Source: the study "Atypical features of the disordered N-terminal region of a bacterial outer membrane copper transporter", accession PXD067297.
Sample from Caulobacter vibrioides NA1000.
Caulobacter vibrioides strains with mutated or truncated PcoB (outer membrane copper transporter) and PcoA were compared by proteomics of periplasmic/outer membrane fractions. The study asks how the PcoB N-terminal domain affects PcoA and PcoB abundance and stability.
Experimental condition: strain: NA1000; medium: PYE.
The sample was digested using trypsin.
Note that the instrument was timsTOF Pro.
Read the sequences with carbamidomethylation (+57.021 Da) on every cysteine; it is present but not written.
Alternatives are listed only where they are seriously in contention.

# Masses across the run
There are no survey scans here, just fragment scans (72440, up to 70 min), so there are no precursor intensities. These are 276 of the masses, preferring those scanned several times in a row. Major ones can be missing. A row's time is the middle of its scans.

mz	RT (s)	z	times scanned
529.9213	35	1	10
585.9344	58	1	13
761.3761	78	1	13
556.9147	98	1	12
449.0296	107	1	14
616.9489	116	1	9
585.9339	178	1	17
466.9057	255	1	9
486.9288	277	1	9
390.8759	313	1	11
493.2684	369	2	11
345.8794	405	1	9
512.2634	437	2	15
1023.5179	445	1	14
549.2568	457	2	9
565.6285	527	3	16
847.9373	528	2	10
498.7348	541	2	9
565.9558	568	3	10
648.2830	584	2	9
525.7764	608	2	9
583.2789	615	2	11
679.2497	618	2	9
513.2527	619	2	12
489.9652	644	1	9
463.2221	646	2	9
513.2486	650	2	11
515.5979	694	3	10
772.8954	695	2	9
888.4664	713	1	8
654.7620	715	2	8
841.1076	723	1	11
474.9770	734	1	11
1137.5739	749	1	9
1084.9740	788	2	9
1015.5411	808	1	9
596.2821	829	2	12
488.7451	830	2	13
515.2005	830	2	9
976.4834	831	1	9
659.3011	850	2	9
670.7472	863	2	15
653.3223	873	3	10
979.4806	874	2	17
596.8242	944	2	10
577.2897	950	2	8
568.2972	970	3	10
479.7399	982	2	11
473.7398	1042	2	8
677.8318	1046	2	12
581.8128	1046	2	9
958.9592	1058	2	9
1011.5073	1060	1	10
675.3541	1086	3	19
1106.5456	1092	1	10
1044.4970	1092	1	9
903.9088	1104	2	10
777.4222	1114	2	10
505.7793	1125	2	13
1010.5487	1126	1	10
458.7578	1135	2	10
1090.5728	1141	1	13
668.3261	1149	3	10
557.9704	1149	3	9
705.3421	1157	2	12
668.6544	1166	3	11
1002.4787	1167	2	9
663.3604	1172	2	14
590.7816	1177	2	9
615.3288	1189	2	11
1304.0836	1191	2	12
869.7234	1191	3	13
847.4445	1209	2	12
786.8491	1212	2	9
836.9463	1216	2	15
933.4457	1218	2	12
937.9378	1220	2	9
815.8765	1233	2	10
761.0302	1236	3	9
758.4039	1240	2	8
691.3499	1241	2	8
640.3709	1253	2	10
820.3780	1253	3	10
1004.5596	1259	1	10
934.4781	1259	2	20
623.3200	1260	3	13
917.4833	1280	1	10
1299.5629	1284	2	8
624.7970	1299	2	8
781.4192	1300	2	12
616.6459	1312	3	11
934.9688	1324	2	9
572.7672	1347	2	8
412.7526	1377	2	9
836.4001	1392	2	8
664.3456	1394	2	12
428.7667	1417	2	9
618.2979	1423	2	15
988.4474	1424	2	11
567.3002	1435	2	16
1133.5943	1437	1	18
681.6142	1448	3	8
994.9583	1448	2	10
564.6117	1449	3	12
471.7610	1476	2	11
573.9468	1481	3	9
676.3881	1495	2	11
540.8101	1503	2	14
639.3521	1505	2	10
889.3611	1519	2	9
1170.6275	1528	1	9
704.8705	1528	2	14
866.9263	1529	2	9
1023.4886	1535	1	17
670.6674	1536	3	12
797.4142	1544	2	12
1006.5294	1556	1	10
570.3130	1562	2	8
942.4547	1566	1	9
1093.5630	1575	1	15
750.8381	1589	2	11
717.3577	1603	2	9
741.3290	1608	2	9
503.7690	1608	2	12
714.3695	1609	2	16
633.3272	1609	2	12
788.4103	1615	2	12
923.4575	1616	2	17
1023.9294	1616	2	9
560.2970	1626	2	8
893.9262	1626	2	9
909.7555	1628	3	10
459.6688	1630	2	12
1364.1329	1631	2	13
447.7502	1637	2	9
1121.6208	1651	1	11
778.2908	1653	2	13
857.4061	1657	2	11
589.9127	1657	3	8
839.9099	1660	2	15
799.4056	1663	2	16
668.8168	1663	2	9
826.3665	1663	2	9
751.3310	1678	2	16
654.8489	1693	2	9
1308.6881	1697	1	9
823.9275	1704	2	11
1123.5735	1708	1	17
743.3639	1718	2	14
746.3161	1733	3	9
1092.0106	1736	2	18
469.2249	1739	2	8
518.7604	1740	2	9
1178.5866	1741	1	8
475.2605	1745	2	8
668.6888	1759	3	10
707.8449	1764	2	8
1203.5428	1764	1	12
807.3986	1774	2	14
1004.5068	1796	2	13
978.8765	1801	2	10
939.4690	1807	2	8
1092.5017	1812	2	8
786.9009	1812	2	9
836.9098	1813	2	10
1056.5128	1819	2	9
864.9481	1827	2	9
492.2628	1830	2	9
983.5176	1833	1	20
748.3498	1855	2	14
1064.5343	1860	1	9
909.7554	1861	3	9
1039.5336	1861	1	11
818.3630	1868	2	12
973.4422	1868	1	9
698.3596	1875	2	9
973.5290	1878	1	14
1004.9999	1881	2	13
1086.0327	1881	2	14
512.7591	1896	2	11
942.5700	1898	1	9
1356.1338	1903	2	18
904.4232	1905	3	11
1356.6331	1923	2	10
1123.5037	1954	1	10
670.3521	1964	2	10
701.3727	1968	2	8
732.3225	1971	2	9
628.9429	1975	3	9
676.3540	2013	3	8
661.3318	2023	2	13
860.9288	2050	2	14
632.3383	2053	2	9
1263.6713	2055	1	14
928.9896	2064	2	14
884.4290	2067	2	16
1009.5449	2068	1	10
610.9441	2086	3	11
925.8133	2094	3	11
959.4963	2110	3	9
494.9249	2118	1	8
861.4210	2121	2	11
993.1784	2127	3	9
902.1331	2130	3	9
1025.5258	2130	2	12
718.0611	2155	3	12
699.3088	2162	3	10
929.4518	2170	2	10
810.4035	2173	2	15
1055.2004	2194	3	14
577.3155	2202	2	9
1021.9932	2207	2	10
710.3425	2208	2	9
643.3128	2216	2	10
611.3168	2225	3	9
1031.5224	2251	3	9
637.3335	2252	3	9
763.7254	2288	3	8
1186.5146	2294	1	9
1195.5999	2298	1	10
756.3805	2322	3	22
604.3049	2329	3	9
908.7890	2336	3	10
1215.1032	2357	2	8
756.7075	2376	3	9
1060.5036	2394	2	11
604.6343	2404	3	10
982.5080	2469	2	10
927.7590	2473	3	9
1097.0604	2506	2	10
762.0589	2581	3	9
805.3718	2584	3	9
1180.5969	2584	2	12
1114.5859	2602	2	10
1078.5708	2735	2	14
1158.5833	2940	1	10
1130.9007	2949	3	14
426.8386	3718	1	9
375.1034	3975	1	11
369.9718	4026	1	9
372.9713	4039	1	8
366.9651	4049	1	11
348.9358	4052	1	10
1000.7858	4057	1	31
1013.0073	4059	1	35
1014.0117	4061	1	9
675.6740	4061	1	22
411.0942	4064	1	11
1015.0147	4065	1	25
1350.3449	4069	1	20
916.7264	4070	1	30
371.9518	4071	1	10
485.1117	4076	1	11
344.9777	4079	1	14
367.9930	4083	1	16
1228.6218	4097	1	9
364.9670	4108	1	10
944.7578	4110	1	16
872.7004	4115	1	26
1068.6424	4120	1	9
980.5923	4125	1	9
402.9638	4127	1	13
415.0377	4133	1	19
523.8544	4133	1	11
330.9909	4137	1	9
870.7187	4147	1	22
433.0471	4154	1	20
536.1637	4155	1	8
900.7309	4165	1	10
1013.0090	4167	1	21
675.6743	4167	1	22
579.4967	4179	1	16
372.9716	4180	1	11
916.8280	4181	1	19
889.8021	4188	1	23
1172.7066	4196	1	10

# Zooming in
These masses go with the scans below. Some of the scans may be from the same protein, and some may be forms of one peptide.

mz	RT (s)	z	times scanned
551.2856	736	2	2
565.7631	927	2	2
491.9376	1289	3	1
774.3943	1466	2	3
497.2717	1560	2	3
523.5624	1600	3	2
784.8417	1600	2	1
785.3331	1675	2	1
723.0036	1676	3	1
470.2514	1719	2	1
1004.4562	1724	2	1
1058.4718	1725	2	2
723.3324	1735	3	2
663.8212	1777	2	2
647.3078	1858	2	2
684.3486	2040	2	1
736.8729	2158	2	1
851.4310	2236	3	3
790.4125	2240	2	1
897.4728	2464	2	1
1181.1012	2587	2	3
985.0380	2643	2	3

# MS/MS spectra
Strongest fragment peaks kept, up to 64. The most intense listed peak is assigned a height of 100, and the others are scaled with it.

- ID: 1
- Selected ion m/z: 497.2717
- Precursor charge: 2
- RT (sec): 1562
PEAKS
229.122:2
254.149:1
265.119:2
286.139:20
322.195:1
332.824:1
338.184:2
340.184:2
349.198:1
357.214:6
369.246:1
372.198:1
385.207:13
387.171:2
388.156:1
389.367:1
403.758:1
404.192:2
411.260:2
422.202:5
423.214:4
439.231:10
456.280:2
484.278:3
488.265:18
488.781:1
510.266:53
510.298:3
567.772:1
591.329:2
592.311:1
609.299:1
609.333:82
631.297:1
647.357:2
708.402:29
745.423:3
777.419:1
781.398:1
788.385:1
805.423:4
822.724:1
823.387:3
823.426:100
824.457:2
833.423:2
Suggested sequence: GIDVVATYR, probability 99%
Annotation: y7 at 823.426, y5 at 609.333, y4 at 510.266, y6 at 708.402, b3 at 286.139, prec-H2O++ at 488.265, b4 at 385.207, y3 at 439.231, a4 at 357.214, y3-NH3 at 422.202, y7-H2O at 805.423, b5 at 484.278, y2 at 338.184, a5 at 456.280, internal-TY at 265.119, y5-H2O at 591.329, y5-NH3 at 592.311

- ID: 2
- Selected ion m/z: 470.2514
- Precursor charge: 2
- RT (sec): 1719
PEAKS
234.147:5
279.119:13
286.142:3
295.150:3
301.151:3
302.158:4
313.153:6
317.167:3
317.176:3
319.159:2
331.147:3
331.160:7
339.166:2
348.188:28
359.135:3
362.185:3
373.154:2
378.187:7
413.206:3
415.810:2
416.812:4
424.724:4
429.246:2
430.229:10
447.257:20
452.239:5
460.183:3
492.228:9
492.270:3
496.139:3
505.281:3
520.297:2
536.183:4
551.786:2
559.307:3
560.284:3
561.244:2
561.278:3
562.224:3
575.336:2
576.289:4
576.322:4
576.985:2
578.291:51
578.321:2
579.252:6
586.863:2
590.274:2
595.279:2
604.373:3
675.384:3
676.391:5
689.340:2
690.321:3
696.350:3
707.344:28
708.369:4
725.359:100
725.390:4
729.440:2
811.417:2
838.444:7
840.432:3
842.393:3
Suggested sequence: TLFMVNSK, probability 99%
Annotation: y6 at 725.359, y5 at 578.291, y3 at 348.188, y6-H2O at 707.344, y4 at 447.257, y4-NH3 at 430.229, internal-FMVN at 492.228, internal-FMV at 378.187, y7 at 838.444, y3-NH3 at 331.160, y2 at 234.147, internal-VNS at 301.151, y5-NH3 at 561.278, y5-H2O at 560.284, b6-NH3 at 689.340, y4-H2O at 429.246

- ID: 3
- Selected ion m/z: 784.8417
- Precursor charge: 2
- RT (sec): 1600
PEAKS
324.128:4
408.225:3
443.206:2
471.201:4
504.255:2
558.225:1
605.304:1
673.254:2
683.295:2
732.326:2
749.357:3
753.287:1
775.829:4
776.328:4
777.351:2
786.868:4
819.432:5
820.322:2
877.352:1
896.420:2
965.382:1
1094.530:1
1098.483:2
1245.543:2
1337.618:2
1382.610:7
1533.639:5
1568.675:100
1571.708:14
Suggested sequence: GEHFSDFGSTWNGK, probability 99%
Annotation: prec at 1568.675, y12 at 1382.610, b3 at 324.128, b4 at 471.201, prec-NH3++ at 776.328, prec-H2O++ at 775.829, y7 at 749.357, a4 at 443.206, b6 at 673.254, y10 at 1098.483, b7 at 820.322, y11 at 1245.543, y12-NH3++ at 683.295, y7-NH3 at 732.326, y8 at 896.420, y4 at 504.255, y5 at 605.304, b5 at 558.225, b8 at 877.352

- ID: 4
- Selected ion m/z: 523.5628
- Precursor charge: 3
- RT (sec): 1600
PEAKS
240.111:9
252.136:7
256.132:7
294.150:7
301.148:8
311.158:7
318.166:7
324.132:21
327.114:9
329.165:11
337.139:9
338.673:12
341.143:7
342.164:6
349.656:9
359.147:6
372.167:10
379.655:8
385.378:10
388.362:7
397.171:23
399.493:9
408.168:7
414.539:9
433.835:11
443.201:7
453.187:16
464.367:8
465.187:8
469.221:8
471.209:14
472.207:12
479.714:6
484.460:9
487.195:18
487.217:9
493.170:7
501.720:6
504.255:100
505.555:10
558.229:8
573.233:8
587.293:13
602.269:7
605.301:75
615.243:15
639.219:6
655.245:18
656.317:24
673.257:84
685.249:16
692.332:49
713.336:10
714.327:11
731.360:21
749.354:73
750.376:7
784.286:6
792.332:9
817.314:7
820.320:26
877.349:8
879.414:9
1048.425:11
The same neutral mass as scan 3, in a different charge state and at about the same time. The peaks in common include that scan's b3, b5, b6, b7, b8, y4, y5 and y7.
Suggested sequence: GEHFSDFGSTWNGK, probability 99%
Annotation: y4 at 504.255, b6 at 673.257, y5 at 605.301, y7 at 749.354, y6 at 692.332, b7 at 820.320, y7-H2O at 731.360, b3 at 324.132, b6-H2O at 655.245, internal-HFSD at 487.195, b4-H2O at 453.187, y5-H2O at 587.293, internal-HFS at 372.167, a7 at 792.332, b6++ at 337.139, y8-NH3 at 879.414, b5 at 558.229, y3-NH3 at 301.148, b8 at 877.349, y5-H2O++ at 294.150

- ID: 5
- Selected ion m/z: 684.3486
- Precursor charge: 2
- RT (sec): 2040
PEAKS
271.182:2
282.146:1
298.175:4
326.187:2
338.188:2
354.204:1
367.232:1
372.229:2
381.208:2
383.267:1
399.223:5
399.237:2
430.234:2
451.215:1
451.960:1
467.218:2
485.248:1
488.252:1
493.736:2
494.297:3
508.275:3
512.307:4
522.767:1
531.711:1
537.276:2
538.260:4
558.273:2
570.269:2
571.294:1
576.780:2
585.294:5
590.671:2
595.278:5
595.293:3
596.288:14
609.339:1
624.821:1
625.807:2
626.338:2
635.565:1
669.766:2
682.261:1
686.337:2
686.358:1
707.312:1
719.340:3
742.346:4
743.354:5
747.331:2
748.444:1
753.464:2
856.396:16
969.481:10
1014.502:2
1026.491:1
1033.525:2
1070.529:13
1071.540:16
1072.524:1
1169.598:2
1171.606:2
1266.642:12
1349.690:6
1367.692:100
Suggested sequence: TPVTINFGAEYR, probability 99%
Annotation: prec at 1367.692, y7 at 856.396, y9 M+1 at 1071.540, y9 at 1070.529, y11 at 1266.642, y8 at 969.481, y10++ at 585.294, y5 at 595.278, b4 at 399.223, y4 at 538.260, y6 at 742.346, b3 at 298.175, b5 at 512.307, b5-H2O at 494.297, y10-NH3++ at 576.780, y10 at 1169.598, b4-H2O at 381.208, y2 at 338.188, y3 at 467.218, y8++ at 485.248, y11-H2O++ at 624.821

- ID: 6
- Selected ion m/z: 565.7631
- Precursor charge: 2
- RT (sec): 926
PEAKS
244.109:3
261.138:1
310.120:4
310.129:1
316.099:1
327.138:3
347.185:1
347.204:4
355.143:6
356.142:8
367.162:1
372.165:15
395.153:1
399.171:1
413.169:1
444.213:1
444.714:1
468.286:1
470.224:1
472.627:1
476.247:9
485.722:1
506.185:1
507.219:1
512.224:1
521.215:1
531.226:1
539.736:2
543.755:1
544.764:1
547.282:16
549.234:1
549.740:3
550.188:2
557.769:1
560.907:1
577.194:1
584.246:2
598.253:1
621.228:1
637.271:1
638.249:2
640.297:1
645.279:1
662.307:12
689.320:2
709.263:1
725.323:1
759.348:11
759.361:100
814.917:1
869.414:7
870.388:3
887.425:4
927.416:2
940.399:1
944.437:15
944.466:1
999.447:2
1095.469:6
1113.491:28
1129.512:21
Suggested sequence: WGQPDAEATR, probability 99%
Annotation: y7 at 759.361, y5 at 547.282, b3 at 372.165, y9 at 944.437, y6 at 662.307, y4 at 476.247, y8-H2O at 869.414, b3-NH3 at 355.143, y8 at 887.425, y3 at 347.204, y8-NH3 at 870.388, b2 at 244.109, b5 at 584.246, b6-NH3 at 638.249, y9-NH3 at 927.416, internal-PDAE at 413.169, y8++ M+1 at 444.714, y8++ at 444.213, b6-H2O at 637.271, y6-NH3 at 645.279

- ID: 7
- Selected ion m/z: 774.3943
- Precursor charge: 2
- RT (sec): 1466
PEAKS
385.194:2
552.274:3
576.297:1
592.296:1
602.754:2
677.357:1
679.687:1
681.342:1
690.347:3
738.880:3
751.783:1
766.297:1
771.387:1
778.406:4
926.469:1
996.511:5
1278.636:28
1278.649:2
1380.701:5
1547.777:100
Suggested sequence: APTPGQAFTTNVSTR, probability 90%
Annotation: prec at 1547.777, y9 at 996.511, y7 at 778.406, b6 at 552.274, y13++ at 690.347, y14++ at 738.880, y12 at 1278.649, y6 at 677.357, y13-H2O++ at 681.342

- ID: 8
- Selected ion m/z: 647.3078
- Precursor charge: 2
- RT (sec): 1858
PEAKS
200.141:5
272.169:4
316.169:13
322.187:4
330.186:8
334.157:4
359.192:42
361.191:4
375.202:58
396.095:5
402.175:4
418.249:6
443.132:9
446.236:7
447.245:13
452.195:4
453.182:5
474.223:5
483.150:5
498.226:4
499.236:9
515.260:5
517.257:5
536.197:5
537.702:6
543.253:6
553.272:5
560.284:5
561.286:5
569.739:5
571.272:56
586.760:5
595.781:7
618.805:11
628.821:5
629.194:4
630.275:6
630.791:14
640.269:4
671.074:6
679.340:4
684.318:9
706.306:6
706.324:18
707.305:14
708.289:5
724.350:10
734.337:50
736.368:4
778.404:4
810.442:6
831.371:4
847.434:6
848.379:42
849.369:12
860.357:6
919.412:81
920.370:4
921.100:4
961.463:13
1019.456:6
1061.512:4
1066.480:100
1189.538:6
Suggested sequence: NLFANYPDPDK, probability 99%
Annotation: y9 at 1066.480, y8 at 919.412, b3 at 375.202, y5 at 571.272, y6 at 734.337, y3 at 359.192, y7 at 848.379, b6-NH3 at 706.324, b4 at 446.236, b5-NH3 at 543.253, a2 at 200.141, y4 at 474.223, b5 at 560.284

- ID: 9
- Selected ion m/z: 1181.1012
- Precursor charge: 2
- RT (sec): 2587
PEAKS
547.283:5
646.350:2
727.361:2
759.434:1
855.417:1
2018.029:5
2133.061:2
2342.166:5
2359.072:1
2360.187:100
Suggested sequence: no confident match
Several fragments fit a peptide of similar m/z: LNDPSSIQGGFNSGNLLVGDISR/2 at m/z 1180.60, with y5 at 547.283, y6 at 646.350, b7 at 727.361, y7 at 759.434, b8 at 855.417, y20 at 2018.029, y21 at 2133.061

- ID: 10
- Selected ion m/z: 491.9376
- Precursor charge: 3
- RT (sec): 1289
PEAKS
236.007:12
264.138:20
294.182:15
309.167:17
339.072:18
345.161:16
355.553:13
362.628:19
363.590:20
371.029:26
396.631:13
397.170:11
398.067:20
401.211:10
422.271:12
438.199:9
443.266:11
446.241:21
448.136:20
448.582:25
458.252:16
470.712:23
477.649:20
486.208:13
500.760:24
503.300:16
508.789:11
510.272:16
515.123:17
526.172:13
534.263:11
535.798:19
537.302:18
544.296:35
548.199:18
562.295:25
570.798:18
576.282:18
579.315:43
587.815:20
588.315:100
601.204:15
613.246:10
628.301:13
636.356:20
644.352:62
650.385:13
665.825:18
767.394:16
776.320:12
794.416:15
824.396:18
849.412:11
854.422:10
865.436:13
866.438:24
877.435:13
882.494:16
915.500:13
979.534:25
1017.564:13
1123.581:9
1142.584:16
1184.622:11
Suggested sequence: SVISATHQIDKFK, probability 99%
Annotation: y11++ at 644.352, y9++ at 544.296, y10++ at 587.815, y4 at 537.302, b5 at 458.252, y2 at 294.182, y7 at 915.500, y5 at 650.385, y3 at 422.271, y8++ at 508.789

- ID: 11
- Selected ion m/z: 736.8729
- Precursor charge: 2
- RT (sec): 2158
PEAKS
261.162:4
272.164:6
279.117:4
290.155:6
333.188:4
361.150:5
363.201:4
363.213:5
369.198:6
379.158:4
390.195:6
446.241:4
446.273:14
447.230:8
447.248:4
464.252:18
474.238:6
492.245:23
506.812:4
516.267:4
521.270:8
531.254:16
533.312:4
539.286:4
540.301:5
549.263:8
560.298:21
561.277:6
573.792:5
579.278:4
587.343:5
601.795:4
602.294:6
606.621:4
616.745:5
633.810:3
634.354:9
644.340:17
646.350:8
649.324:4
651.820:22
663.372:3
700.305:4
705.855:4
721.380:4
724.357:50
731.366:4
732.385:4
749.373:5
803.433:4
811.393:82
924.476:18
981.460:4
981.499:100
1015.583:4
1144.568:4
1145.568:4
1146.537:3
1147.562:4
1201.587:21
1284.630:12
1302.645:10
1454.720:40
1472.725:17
Suggested sequence: GLTGYGLSYDLSAR, probability 99%
Annotation: y9 at 981.499, y7 at 811.393, y6 at 724.357, b5 at 492.245, y12++ at 651.820, y11 at 1201.587, a5 at 464.252, y8 at 924.476, b7-H2O at 644.340, b6-H2O at 531.254, y4 at 446.273, y12-H2O at 1284.630, y12 at 1302.645, b6 at 549.263, a6 at 521.270, b3 at 272.164, b5-H2O at 474.238, b8 at 749.373, y10 M+1 at 1145.568, y10 at 1144.568, b8-H2O at 731.366, internal-TGYG at 379.158, y3 at 333.188

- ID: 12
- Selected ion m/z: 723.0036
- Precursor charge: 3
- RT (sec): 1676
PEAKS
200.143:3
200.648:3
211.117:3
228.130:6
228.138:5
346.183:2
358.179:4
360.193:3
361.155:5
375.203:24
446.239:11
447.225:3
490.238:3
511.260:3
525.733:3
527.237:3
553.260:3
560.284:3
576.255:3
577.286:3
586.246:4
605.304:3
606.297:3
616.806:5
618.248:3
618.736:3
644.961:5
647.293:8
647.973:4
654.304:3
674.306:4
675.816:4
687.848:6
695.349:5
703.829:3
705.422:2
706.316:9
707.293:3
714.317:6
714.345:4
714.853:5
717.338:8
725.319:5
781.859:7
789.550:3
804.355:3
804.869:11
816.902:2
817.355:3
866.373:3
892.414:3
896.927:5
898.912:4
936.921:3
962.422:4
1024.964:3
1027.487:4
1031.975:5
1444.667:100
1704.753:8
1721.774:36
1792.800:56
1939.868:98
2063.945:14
Against scan 8, the neutral mass is about 873.39 Da heavier. The peaks in common include scan 8's b3, b4 and b5. Moved by the same mass: scan 8's y5 to 1444.667 (y14 here), y7 to 1721.774 (y16 here), y8 to 1792.800 (y17 here), y9 to 1939.868 (y18 here).
Suggested sequence: NLFANYPDPDKTGESATNGR, probability 99%
Annotation: y14 at 1444.667, y18 at 1939.868, y17 at 1792.800, y16 at 1721.774, b3 at 375.203, b4 at 446.239, b6-NH3 at 706.316, b13++ at 717.338, y16-NH3 at 1704.753, y18+++ at 647.293, b14++ at 781.859, y14-NH3++ at 714.317, y12++ at 616.806, b2 at 228.138, y13++ at 674.306, b3-NH3 at 358.179, y4 at 447.225, y15++ at 804.355, y9 at 892.414, internal-PDPDK at 553.260, b5 at 560.284, y6 at 605.304, y3 at 346.183

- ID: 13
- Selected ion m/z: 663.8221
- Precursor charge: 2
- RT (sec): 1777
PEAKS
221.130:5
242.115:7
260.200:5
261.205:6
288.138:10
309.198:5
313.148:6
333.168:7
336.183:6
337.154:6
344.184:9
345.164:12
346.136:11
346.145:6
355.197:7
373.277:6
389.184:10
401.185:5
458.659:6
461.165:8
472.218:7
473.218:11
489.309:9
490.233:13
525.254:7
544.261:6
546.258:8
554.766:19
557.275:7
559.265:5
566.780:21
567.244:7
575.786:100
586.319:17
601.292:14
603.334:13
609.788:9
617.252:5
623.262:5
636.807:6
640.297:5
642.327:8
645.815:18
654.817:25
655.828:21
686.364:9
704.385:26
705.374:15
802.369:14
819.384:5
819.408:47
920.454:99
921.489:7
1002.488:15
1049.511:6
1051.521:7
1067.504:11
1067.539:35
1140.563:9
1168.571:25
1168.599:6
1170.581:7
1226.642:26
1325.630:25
Suggested sequence: ASTFTDTN(deam)DILK, probability 95%
Annotation: y10-H2O++ at 575.786, y8 at 920.454, y7 at 819.408, y9 at 1067.539, y6 at 704.385, y10 at 1168.571, prec-H2O++ at 654.817, y5-NH3 at 586.319, y7-NH3 at 802.369, b5-H2O at 490.233, y5 at 603.334, b4-H2O at 389.184, y6-NH3++ at 344.184, y6-H2O at 686.364, b3-H2O at 242.115, y9-H2O++ at 525.254, y3 at 373.277, y9-H2O at 1049.511, y2 at 260.200, b6 at 623.262

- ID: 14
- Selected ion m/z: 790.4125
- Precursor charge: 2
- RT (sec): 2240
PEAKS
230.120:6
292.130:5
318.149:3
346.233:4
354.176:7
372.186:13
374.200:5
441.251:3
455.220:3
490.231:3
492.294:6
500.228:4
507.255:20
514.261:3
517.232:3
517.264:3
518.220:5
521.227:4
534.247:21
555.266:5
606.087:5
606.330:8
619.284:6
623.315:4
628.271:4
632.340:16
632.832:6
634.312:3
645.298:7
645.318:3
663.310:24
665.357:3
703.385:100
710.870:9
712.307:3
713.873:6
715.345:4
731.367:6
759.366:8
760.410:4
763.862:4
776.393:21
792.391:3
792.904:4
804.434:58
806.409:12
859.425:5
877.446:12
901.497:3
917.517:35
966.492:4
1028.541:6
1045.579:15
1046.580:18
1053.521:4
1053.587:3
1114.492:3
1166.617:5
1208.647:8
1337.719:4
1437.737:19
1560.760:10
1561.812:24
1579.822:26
Suggested sequence: AATQYQLTPNFGLR, probability 99%
Annotation: y6 at 703.385, y7 at 804.434, y8 at 917.517, prec at 1579.822, b6 at 663.310, b7 at 776.393, y12 at 1437.737, y9 M+1 at 1046.580, y9 at 1045.579, b4 at 372.186, b8 at 877.446, y12-NH3++ at 710.870, y10 at 1208.647, b7-NH3 at 759.366, y5 at 606.330, b6-H2O at 645.298, b4-H2O at 354.176, y9-NH3 at 1028.541, y4 at 492.294, b8-H2O at 859.425, internal-QY at 292.130, b5-NH3 at 518.220, b5-H2O at 517.232

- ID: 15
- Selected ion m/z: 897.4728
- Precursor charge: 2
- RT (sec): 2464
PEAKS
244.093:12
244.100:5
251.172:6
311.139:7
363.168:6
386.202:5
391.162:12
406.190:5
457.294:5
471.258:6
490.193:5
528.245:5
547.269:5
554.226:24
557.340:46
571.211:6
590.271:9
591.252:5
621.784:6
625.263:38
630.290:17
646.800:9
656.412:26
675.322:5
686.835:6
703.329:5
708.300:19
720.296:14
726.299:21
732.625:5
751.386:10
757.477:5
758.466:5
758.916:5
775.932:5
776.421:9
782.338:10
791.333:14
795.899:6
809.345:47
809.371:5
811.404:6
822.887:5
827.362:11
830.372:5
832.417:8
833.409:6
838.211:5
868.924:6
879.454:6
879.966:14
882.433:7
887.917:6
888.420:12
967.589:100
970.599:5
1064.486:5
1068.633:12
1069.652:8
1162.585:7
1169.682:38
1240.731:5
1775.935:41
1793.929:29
Suggested sequence: DQFYATTPITVTPAIR, probability 99%
Annotation: y9 at 967.589, b7-H2O at 809.345, y5 at 557.340, b5 at 625.263, y11 at 1169.682, y6 at 656.412, b4 at 554.226, b6 at 726.299, b6-H2O at 708.300, y10 at 1068.633, b3 at 391.162, b2 at 244.093, b7 at 827.362, internal-FY at 311.139, a3 at 363.168, y14++ at 775.932, y12 at 1240.731

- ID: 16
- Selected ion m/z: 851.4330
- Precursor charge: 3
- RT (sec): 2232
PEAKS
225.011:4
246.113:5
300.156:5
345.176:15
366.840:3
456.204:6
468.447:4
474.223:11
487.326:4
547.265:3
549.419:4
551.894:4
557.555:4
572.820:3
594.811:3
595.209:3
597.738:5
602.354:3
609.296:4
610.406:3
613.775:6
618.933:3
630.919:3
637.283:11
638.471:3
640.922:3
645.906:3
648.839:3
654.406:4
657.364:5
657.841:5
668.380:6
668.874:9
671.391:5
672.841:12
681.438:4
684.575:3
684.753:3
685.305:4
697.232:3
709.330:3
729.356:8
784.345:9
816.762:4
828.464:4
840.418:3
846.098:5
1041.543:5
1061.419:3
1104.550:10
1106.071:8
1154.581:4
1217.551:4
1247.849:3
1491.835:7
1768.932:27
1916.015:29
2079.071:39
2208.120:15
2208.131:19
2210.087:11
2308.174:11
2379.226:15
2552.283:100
Suggested sequence: SSAVEYFNYRPPVSNAVNATPIR, probability 90%
Annotation: prec at 2552.283, y18 at 2079.071, y17 at 1916.015, y16 at 1768.932, b4 at 345.176, y19 at 2208.120, b5 at 474.223, b6 at 637.283, y19++ at 1104.550, b7 at 784.345, y14 at 1491.835, y13++ at 668.380, b5-H2O at 456.204, internal-AVE at 300.156, b3 at 246.113, y6 at 671.391, b10 at 1217.551

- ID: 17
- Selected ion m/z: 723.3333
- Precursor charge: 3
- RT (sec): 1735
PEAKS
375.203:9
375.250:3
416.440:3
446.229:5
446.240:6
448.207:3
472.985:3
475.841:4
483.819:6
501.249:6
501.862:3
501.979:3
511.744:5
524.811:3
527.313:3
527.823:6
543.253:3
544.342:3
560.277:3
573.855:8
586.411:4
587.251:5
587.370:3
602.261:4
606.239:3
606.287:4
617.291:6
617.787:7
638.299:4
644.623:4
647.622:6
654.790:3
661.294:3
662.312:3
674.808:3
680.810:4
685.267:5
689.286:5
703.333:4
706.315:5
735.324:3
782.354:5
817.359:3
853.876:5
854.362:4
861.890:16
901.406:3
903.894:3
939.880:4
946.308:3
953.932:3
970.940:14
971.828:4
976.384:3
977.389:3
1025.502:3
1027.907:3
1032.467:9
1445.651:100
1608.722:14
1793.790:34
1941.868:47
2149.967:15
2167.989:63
Relative to scan 12, the neutral mass is about 0.99 Da heavier. Recurring here: that scan's b3, b4 and b5. Shifted by that mass, divided by the ion's charge: scan 12's y4 to 448.207, y6 to 606.287, y12++ to 617.291, y13++ to 674.808, y14 to 1445.651.
Suggested sequence: NLFANYPDPDKTGESATN(deam)GR, probability 95%
Annotation: y14 at 1445.651, prec at 2167.989, y17 at 1793.790, y16++ at 861.890, y18++ at 970.940, y15 at 1608.722, b3 at 375.203, b9 at 1032.467, y12++ M+1 at 617.787, y12++ at 617.291, y5-H2O at 501.249, y18+++ at 647.622, b4 at 446.240, b6-NH3 at 706.315, y6 at 606.287, b11++ at 638.299, b5-NH3 at 543.253, y7 at 735.324, y13++ at 674.808, y4 at 448.207, b5 at 560.277

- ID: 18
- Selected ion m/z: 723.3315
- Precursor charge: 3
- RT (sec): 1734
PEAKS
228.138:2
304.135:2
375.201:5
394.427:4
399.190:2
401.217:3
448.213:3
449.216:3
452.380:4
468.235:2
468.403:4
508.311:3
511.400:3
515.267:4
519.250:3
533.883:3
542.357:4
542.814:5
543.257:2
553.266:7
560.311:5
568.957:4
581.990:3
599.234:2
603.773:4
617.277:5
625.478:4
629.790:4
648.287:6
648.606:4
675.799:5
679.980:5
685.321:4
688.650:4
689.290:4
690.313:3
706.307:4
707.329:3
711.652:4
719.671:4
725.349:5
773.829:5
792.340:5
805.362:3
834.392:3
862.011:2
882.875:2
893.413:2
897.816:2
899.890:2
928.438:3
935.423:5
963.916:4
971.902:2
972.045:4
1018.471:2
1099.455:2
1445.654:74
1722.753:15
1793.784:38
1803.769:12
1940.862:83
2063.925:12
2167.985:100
Same precursor as scan 17 and at about the same time. Shared peaks include scan 17's b3, y4, y12++, y14 and y17.
Suggested sequence: NLFANYPDPDKTGESATN(deam)GR, probability 80%
Annotation: prec at 2167.985, y18 at 1940.862, y14 at 1445.654, y17 at 1793.784, y16 at 1722.753, y8 at 792.340, b8 at 935.423, y12++ at 617.277, b3 at 375.201, b6-NH3 at 706.307, y19+++ at 685.321, b11-NH3++ at 629.790, y5 at 519.250, y4 at 448.213, b2 at 228.138, b5-NH3 at 543.257, y19-H2O++ at 1018.471

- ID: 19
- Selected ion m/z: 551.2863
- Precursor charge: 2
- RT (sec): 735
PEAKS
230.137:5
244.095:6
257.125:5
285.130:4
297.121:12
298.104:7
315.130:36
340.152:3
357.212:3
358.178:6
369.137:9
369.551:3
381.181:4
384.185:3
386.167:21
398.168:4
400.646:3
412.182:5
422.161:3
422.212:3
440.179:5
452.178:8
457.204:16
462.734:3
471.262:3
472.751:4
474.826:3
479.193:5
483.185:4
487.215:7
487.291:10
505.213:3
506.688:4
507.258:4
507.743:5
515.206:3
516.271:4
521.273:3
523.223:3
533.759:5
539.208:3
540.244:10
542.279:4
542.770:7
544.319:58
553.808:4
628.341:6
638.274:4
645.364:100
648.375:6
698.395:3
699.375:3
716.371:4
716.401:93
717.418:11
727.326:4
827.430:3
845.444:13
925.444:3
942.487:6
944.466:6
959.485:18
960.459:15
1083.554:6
Suggested sequence: AANEATGGALAR, probability 99%
Annotation: y7 at 645.364, y8 at 716.401, y6 at 544.319, internal-ANE at 315.130, b4 at 386.167, y10 at 959.485, b5 at 457.204, y9 at 845.444, y5 at 487.291, b6-H2O at 540.244, b4-NH3 at 369.137, prec-NH3++ at 542.770, y7-NH3 at 628.341, b3 at 257.125, b5-NH3 at 440.179, prec-H2O++ at 542.279, y11-NH3++ at 507.258, y8-NH3 at 699.375, y9-H2O at 827.430, y8-H2O at 698.395

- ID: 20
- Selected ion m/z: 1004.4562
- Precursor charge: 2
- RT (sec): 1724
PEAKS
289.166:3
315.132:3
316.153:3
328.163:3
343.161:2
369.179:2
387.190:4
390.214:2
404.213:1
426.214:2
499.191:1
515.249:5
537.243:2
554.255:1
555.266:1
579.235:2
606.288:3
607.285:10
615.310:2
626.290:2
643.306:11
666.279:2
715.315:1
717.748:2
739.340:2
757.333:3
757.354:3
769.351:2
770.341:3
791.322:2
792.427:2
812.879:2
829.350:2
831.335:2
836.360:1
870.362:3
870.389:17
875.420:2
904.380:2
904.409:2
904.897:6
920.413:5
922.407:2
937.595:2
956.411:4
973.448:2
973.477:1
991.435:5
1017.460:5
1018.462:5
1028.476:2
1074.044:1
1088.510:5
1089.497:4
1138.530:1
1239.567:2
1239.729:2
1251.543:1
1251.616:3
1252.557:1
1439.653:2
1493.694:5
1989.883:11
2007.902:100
Suggested sequence: TVDAQGANYAFTYDTTNR, probability 99%
Annotation: y7 at 870.389, b7 at 643.306, y9 at 1088.510, y8 M+1 at 1018.462, y13 at 1493.694, b5 at 515.249, b9 at 920.413, b10 at 991.435, y8 at 1017.460, b4 at 387.190, b8 at 757.354, y5 at 606.288, internal-AQGA at 328.163, internal-DAQ at 315.132, y2 at 289.166, b3 at 316.153, b12 at 1239.567, a7 at 615.310, y10++ at 626.290, y3 at 390.214, y16++ at 904.409, b4-H2O at 369.179, y6 at 769.351, b10-H2O at 973.448, b8-H2O at 739.340, y10 M+1 at 1252.557, b11 at 1138.530, y10 at 1251.543, b6-H2O at 554.255

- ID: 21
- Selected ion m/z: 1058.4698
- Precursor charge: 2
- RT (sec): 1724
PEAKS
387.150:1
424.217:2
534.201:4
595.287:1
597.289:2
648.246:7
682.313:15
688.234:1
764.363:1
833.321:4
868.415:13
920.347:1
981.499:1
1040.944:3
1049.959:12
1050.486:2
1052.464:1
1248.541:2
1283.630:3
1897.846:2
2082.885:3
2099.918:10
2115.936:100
Suggested sequence: MSWENGQSTNLSVSGNYNK, probability 99%
Annotation: prec at 2115.936, y6 at 682.313, y8 at 868.415, prec-NH3++ at 1049.959, b5 at 648.246, b7 at 833.321, b4 at 534.201, y12 at 1283.630, y3 at 424.217, y17 at 1897.846, b11 at 1248.541, y9 at 981.499, b6-NH3 at 688.234, b3-H2O at 387.150, y5 at 595.287, y7-NH3 at 764.363, b8 at 920.347

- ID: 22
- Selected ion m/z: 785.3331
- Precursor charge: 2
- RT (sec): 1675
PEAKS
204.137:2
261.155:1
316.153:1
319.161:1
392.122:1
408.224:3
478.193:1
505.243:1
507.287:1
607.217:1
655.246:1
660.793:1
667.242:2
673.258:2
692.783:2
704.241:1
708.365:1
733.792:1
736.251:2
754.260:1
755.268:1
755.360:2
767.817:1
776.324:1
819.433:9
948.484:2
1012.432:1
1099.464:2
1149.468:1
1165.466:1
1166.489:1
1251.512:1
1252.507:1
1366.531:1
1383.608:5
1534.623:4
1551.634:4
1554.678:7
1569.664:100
Compared with scan 3, this peptide measures about 0.98 Da heavier. The peaks in common include that scan's b6. Shifted by that mass: that scan's y4 to 505.243, y10 to 1099.464, y12 to 1383.608.
Suggested sequence: GEHFSDFGSTWN(deam)GK, probability 90%
Annotation: prec at 1569.664, y12 at 1383.608, b6 at 673.258, y10 at 1099.464, y2 at 204.137, prec-H2O++ at 776.324, b12 at 1366.531, y3 at 319.161, b11 M+1 at 1252.507, y9 at 1012.432, b6-H2O at 655.246, y4 at 505.243, b11 at 1251.512

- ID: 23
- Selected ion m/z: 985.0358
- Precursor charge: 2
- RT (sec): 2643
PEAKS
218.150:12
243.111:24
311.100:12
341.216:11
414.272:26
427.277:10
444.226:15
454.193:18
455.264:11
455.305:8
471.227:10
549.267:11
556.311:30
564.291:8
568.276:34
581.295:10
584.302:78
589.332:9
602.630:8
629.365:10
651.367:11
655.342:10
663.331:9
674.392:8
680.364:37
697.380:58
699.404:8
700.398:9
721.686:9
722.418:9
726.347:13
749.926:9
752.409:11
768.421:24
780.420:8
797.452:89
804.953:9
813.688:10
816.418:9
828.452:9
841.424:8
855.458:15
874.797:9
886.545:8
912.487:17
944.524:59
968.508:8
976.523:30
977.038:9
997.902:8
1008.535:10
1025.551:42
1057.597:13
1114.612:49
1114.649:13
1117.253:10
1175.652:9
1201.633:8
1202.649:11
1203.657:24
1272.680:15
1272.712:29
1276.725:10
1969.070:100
Suggested sequence: VENGAIIASGLFPATNPVAK, probability 99%
Annotation: prec at 1969.070, y8 at 797.452, b6 at 584.302, y9 at 944.524, b7 at 697.380, y11 at 1114.612, b11 at 1025.551, b7-NH3 at 680.364, a6 at 556.311, prec-NH3++ at 976.523, y4 at 414.272, b8 at 768.421, b5-NH3 at 454.193, b10 at 912.487, b9 at 855.458, y13 at 1272.680, y10 at 1057.597, y2 at 218.150, y6 at 629.365, b11-NH3 at 1008.535, b5 at 471.227, y15++ at 749.926, y17-H2O++ at 804.953, y7 at 700.398, y8-NH3 at 780.420

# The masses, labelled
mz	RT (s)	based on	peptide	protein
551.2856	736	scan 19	AANEATGGALAR	pepA
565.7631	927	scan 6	WGQPDAEATR	TonB-dependent outer membrane receptor (A0A0H3C8R7)
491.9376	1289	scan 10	SVISATHQIDKFK	TonB-dependent outer membrane receptor (A0A0H3C8R7)
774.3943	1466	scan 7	APTPGQAFTTNVSTR	TonB-dependent outer membrane receptor (A0A0H3C8R7)
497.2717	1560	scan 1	GIDVVATYR	TonB-dependent outer membrane receptor (A0A0H3C8R7)
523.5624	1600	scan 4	GEHFSDFGSTWNGK	TonB-dependent outer membrane receptor (A0A0H3C8R7)
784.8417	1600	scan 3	GEHFSDFGSTWNGK	TonB-dependent outer membrane receptor (A0A0H3C8R7)
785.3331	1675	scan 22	GEHFSDFGSTWN(deam)GK	TonB-dependent outer membrane receptor (A0A0H3C8R7)
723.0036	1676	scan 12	NLFANYPDPDKTGESATNGR	TonB-dependent outer membrane receptor (A0A0H3C8R7)
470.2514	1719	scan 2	TLFMVNSK	TonB-dependent outer membrane receptor (A0A0H3C8R7)
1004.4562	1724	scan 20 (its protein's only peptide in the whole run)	TVDAQGANYAFTYDTTNR	TonB-dependent receptor (A0A0H3C7G8) (rests on one peptide)
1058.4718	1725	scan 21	MSWENGQSTNLSVSGNYNK	TonB-dependent outer membrane receptor (A0A0H3C8R7)
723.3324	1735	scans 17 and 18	NLFANYPDPDKTGESATN(deam)GR	TonB-dependent outer membrane receptor (A0A0H3C8R7)
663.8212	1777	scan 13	ASTFTDTN(deam)DILK	TonB-dependent outer membrane receptor (A0A0H3C8R7)
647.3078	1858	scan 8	NLFANYPDPDK	TonB-dependent outer membrane receptor (A0A0H3C8R7)
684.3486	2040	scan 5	TPVTINFGAEYR	TonB-dependent outer membrane receptor (A0A0H3C8R7)
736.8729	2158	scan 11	GLTGYGLSYDLSAR	TonB-dependent outer membrane receptor (A0A0H3C8R7)
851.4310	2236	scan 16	SSAVEYFNYRPPVSNAVNATPIR	TonB-dependent outer membrane receptor (A0A0H3C8R7)
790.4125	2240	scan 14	AATQYQLTPNFGLR	TonB-dependent outer membrane receptor (A0A0H3C8R7)
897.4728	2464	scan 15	DQFYATTPITVTPAIR	TonB-dependent outer membrane receptor (A0A0H3C8R7)
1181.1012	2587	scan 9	unassigned	-
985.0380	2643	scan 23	VENGAIIASGLFPATNPVAK	TonB-dependent outer membrane receptor (A0A0H3C8R7)

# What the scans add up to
- Scans 1, 2, 3, 4, 5, 6, 7, 8, 10, 11, 12, 13, 14, 15, 16, 17, 21, 22 and 23: 16 peptides of TonB-dependent outer membrane receptor (CCNA_01149, A0A0H3C8R7). These scans cover residues 79-90, 123-130, 278-287, 311-333, 369-382, 435-446, 562-589, 598-632, 672-687, 717-744, 773-785 and 836-855 of its 878 residues. Scan 18 may belong here too.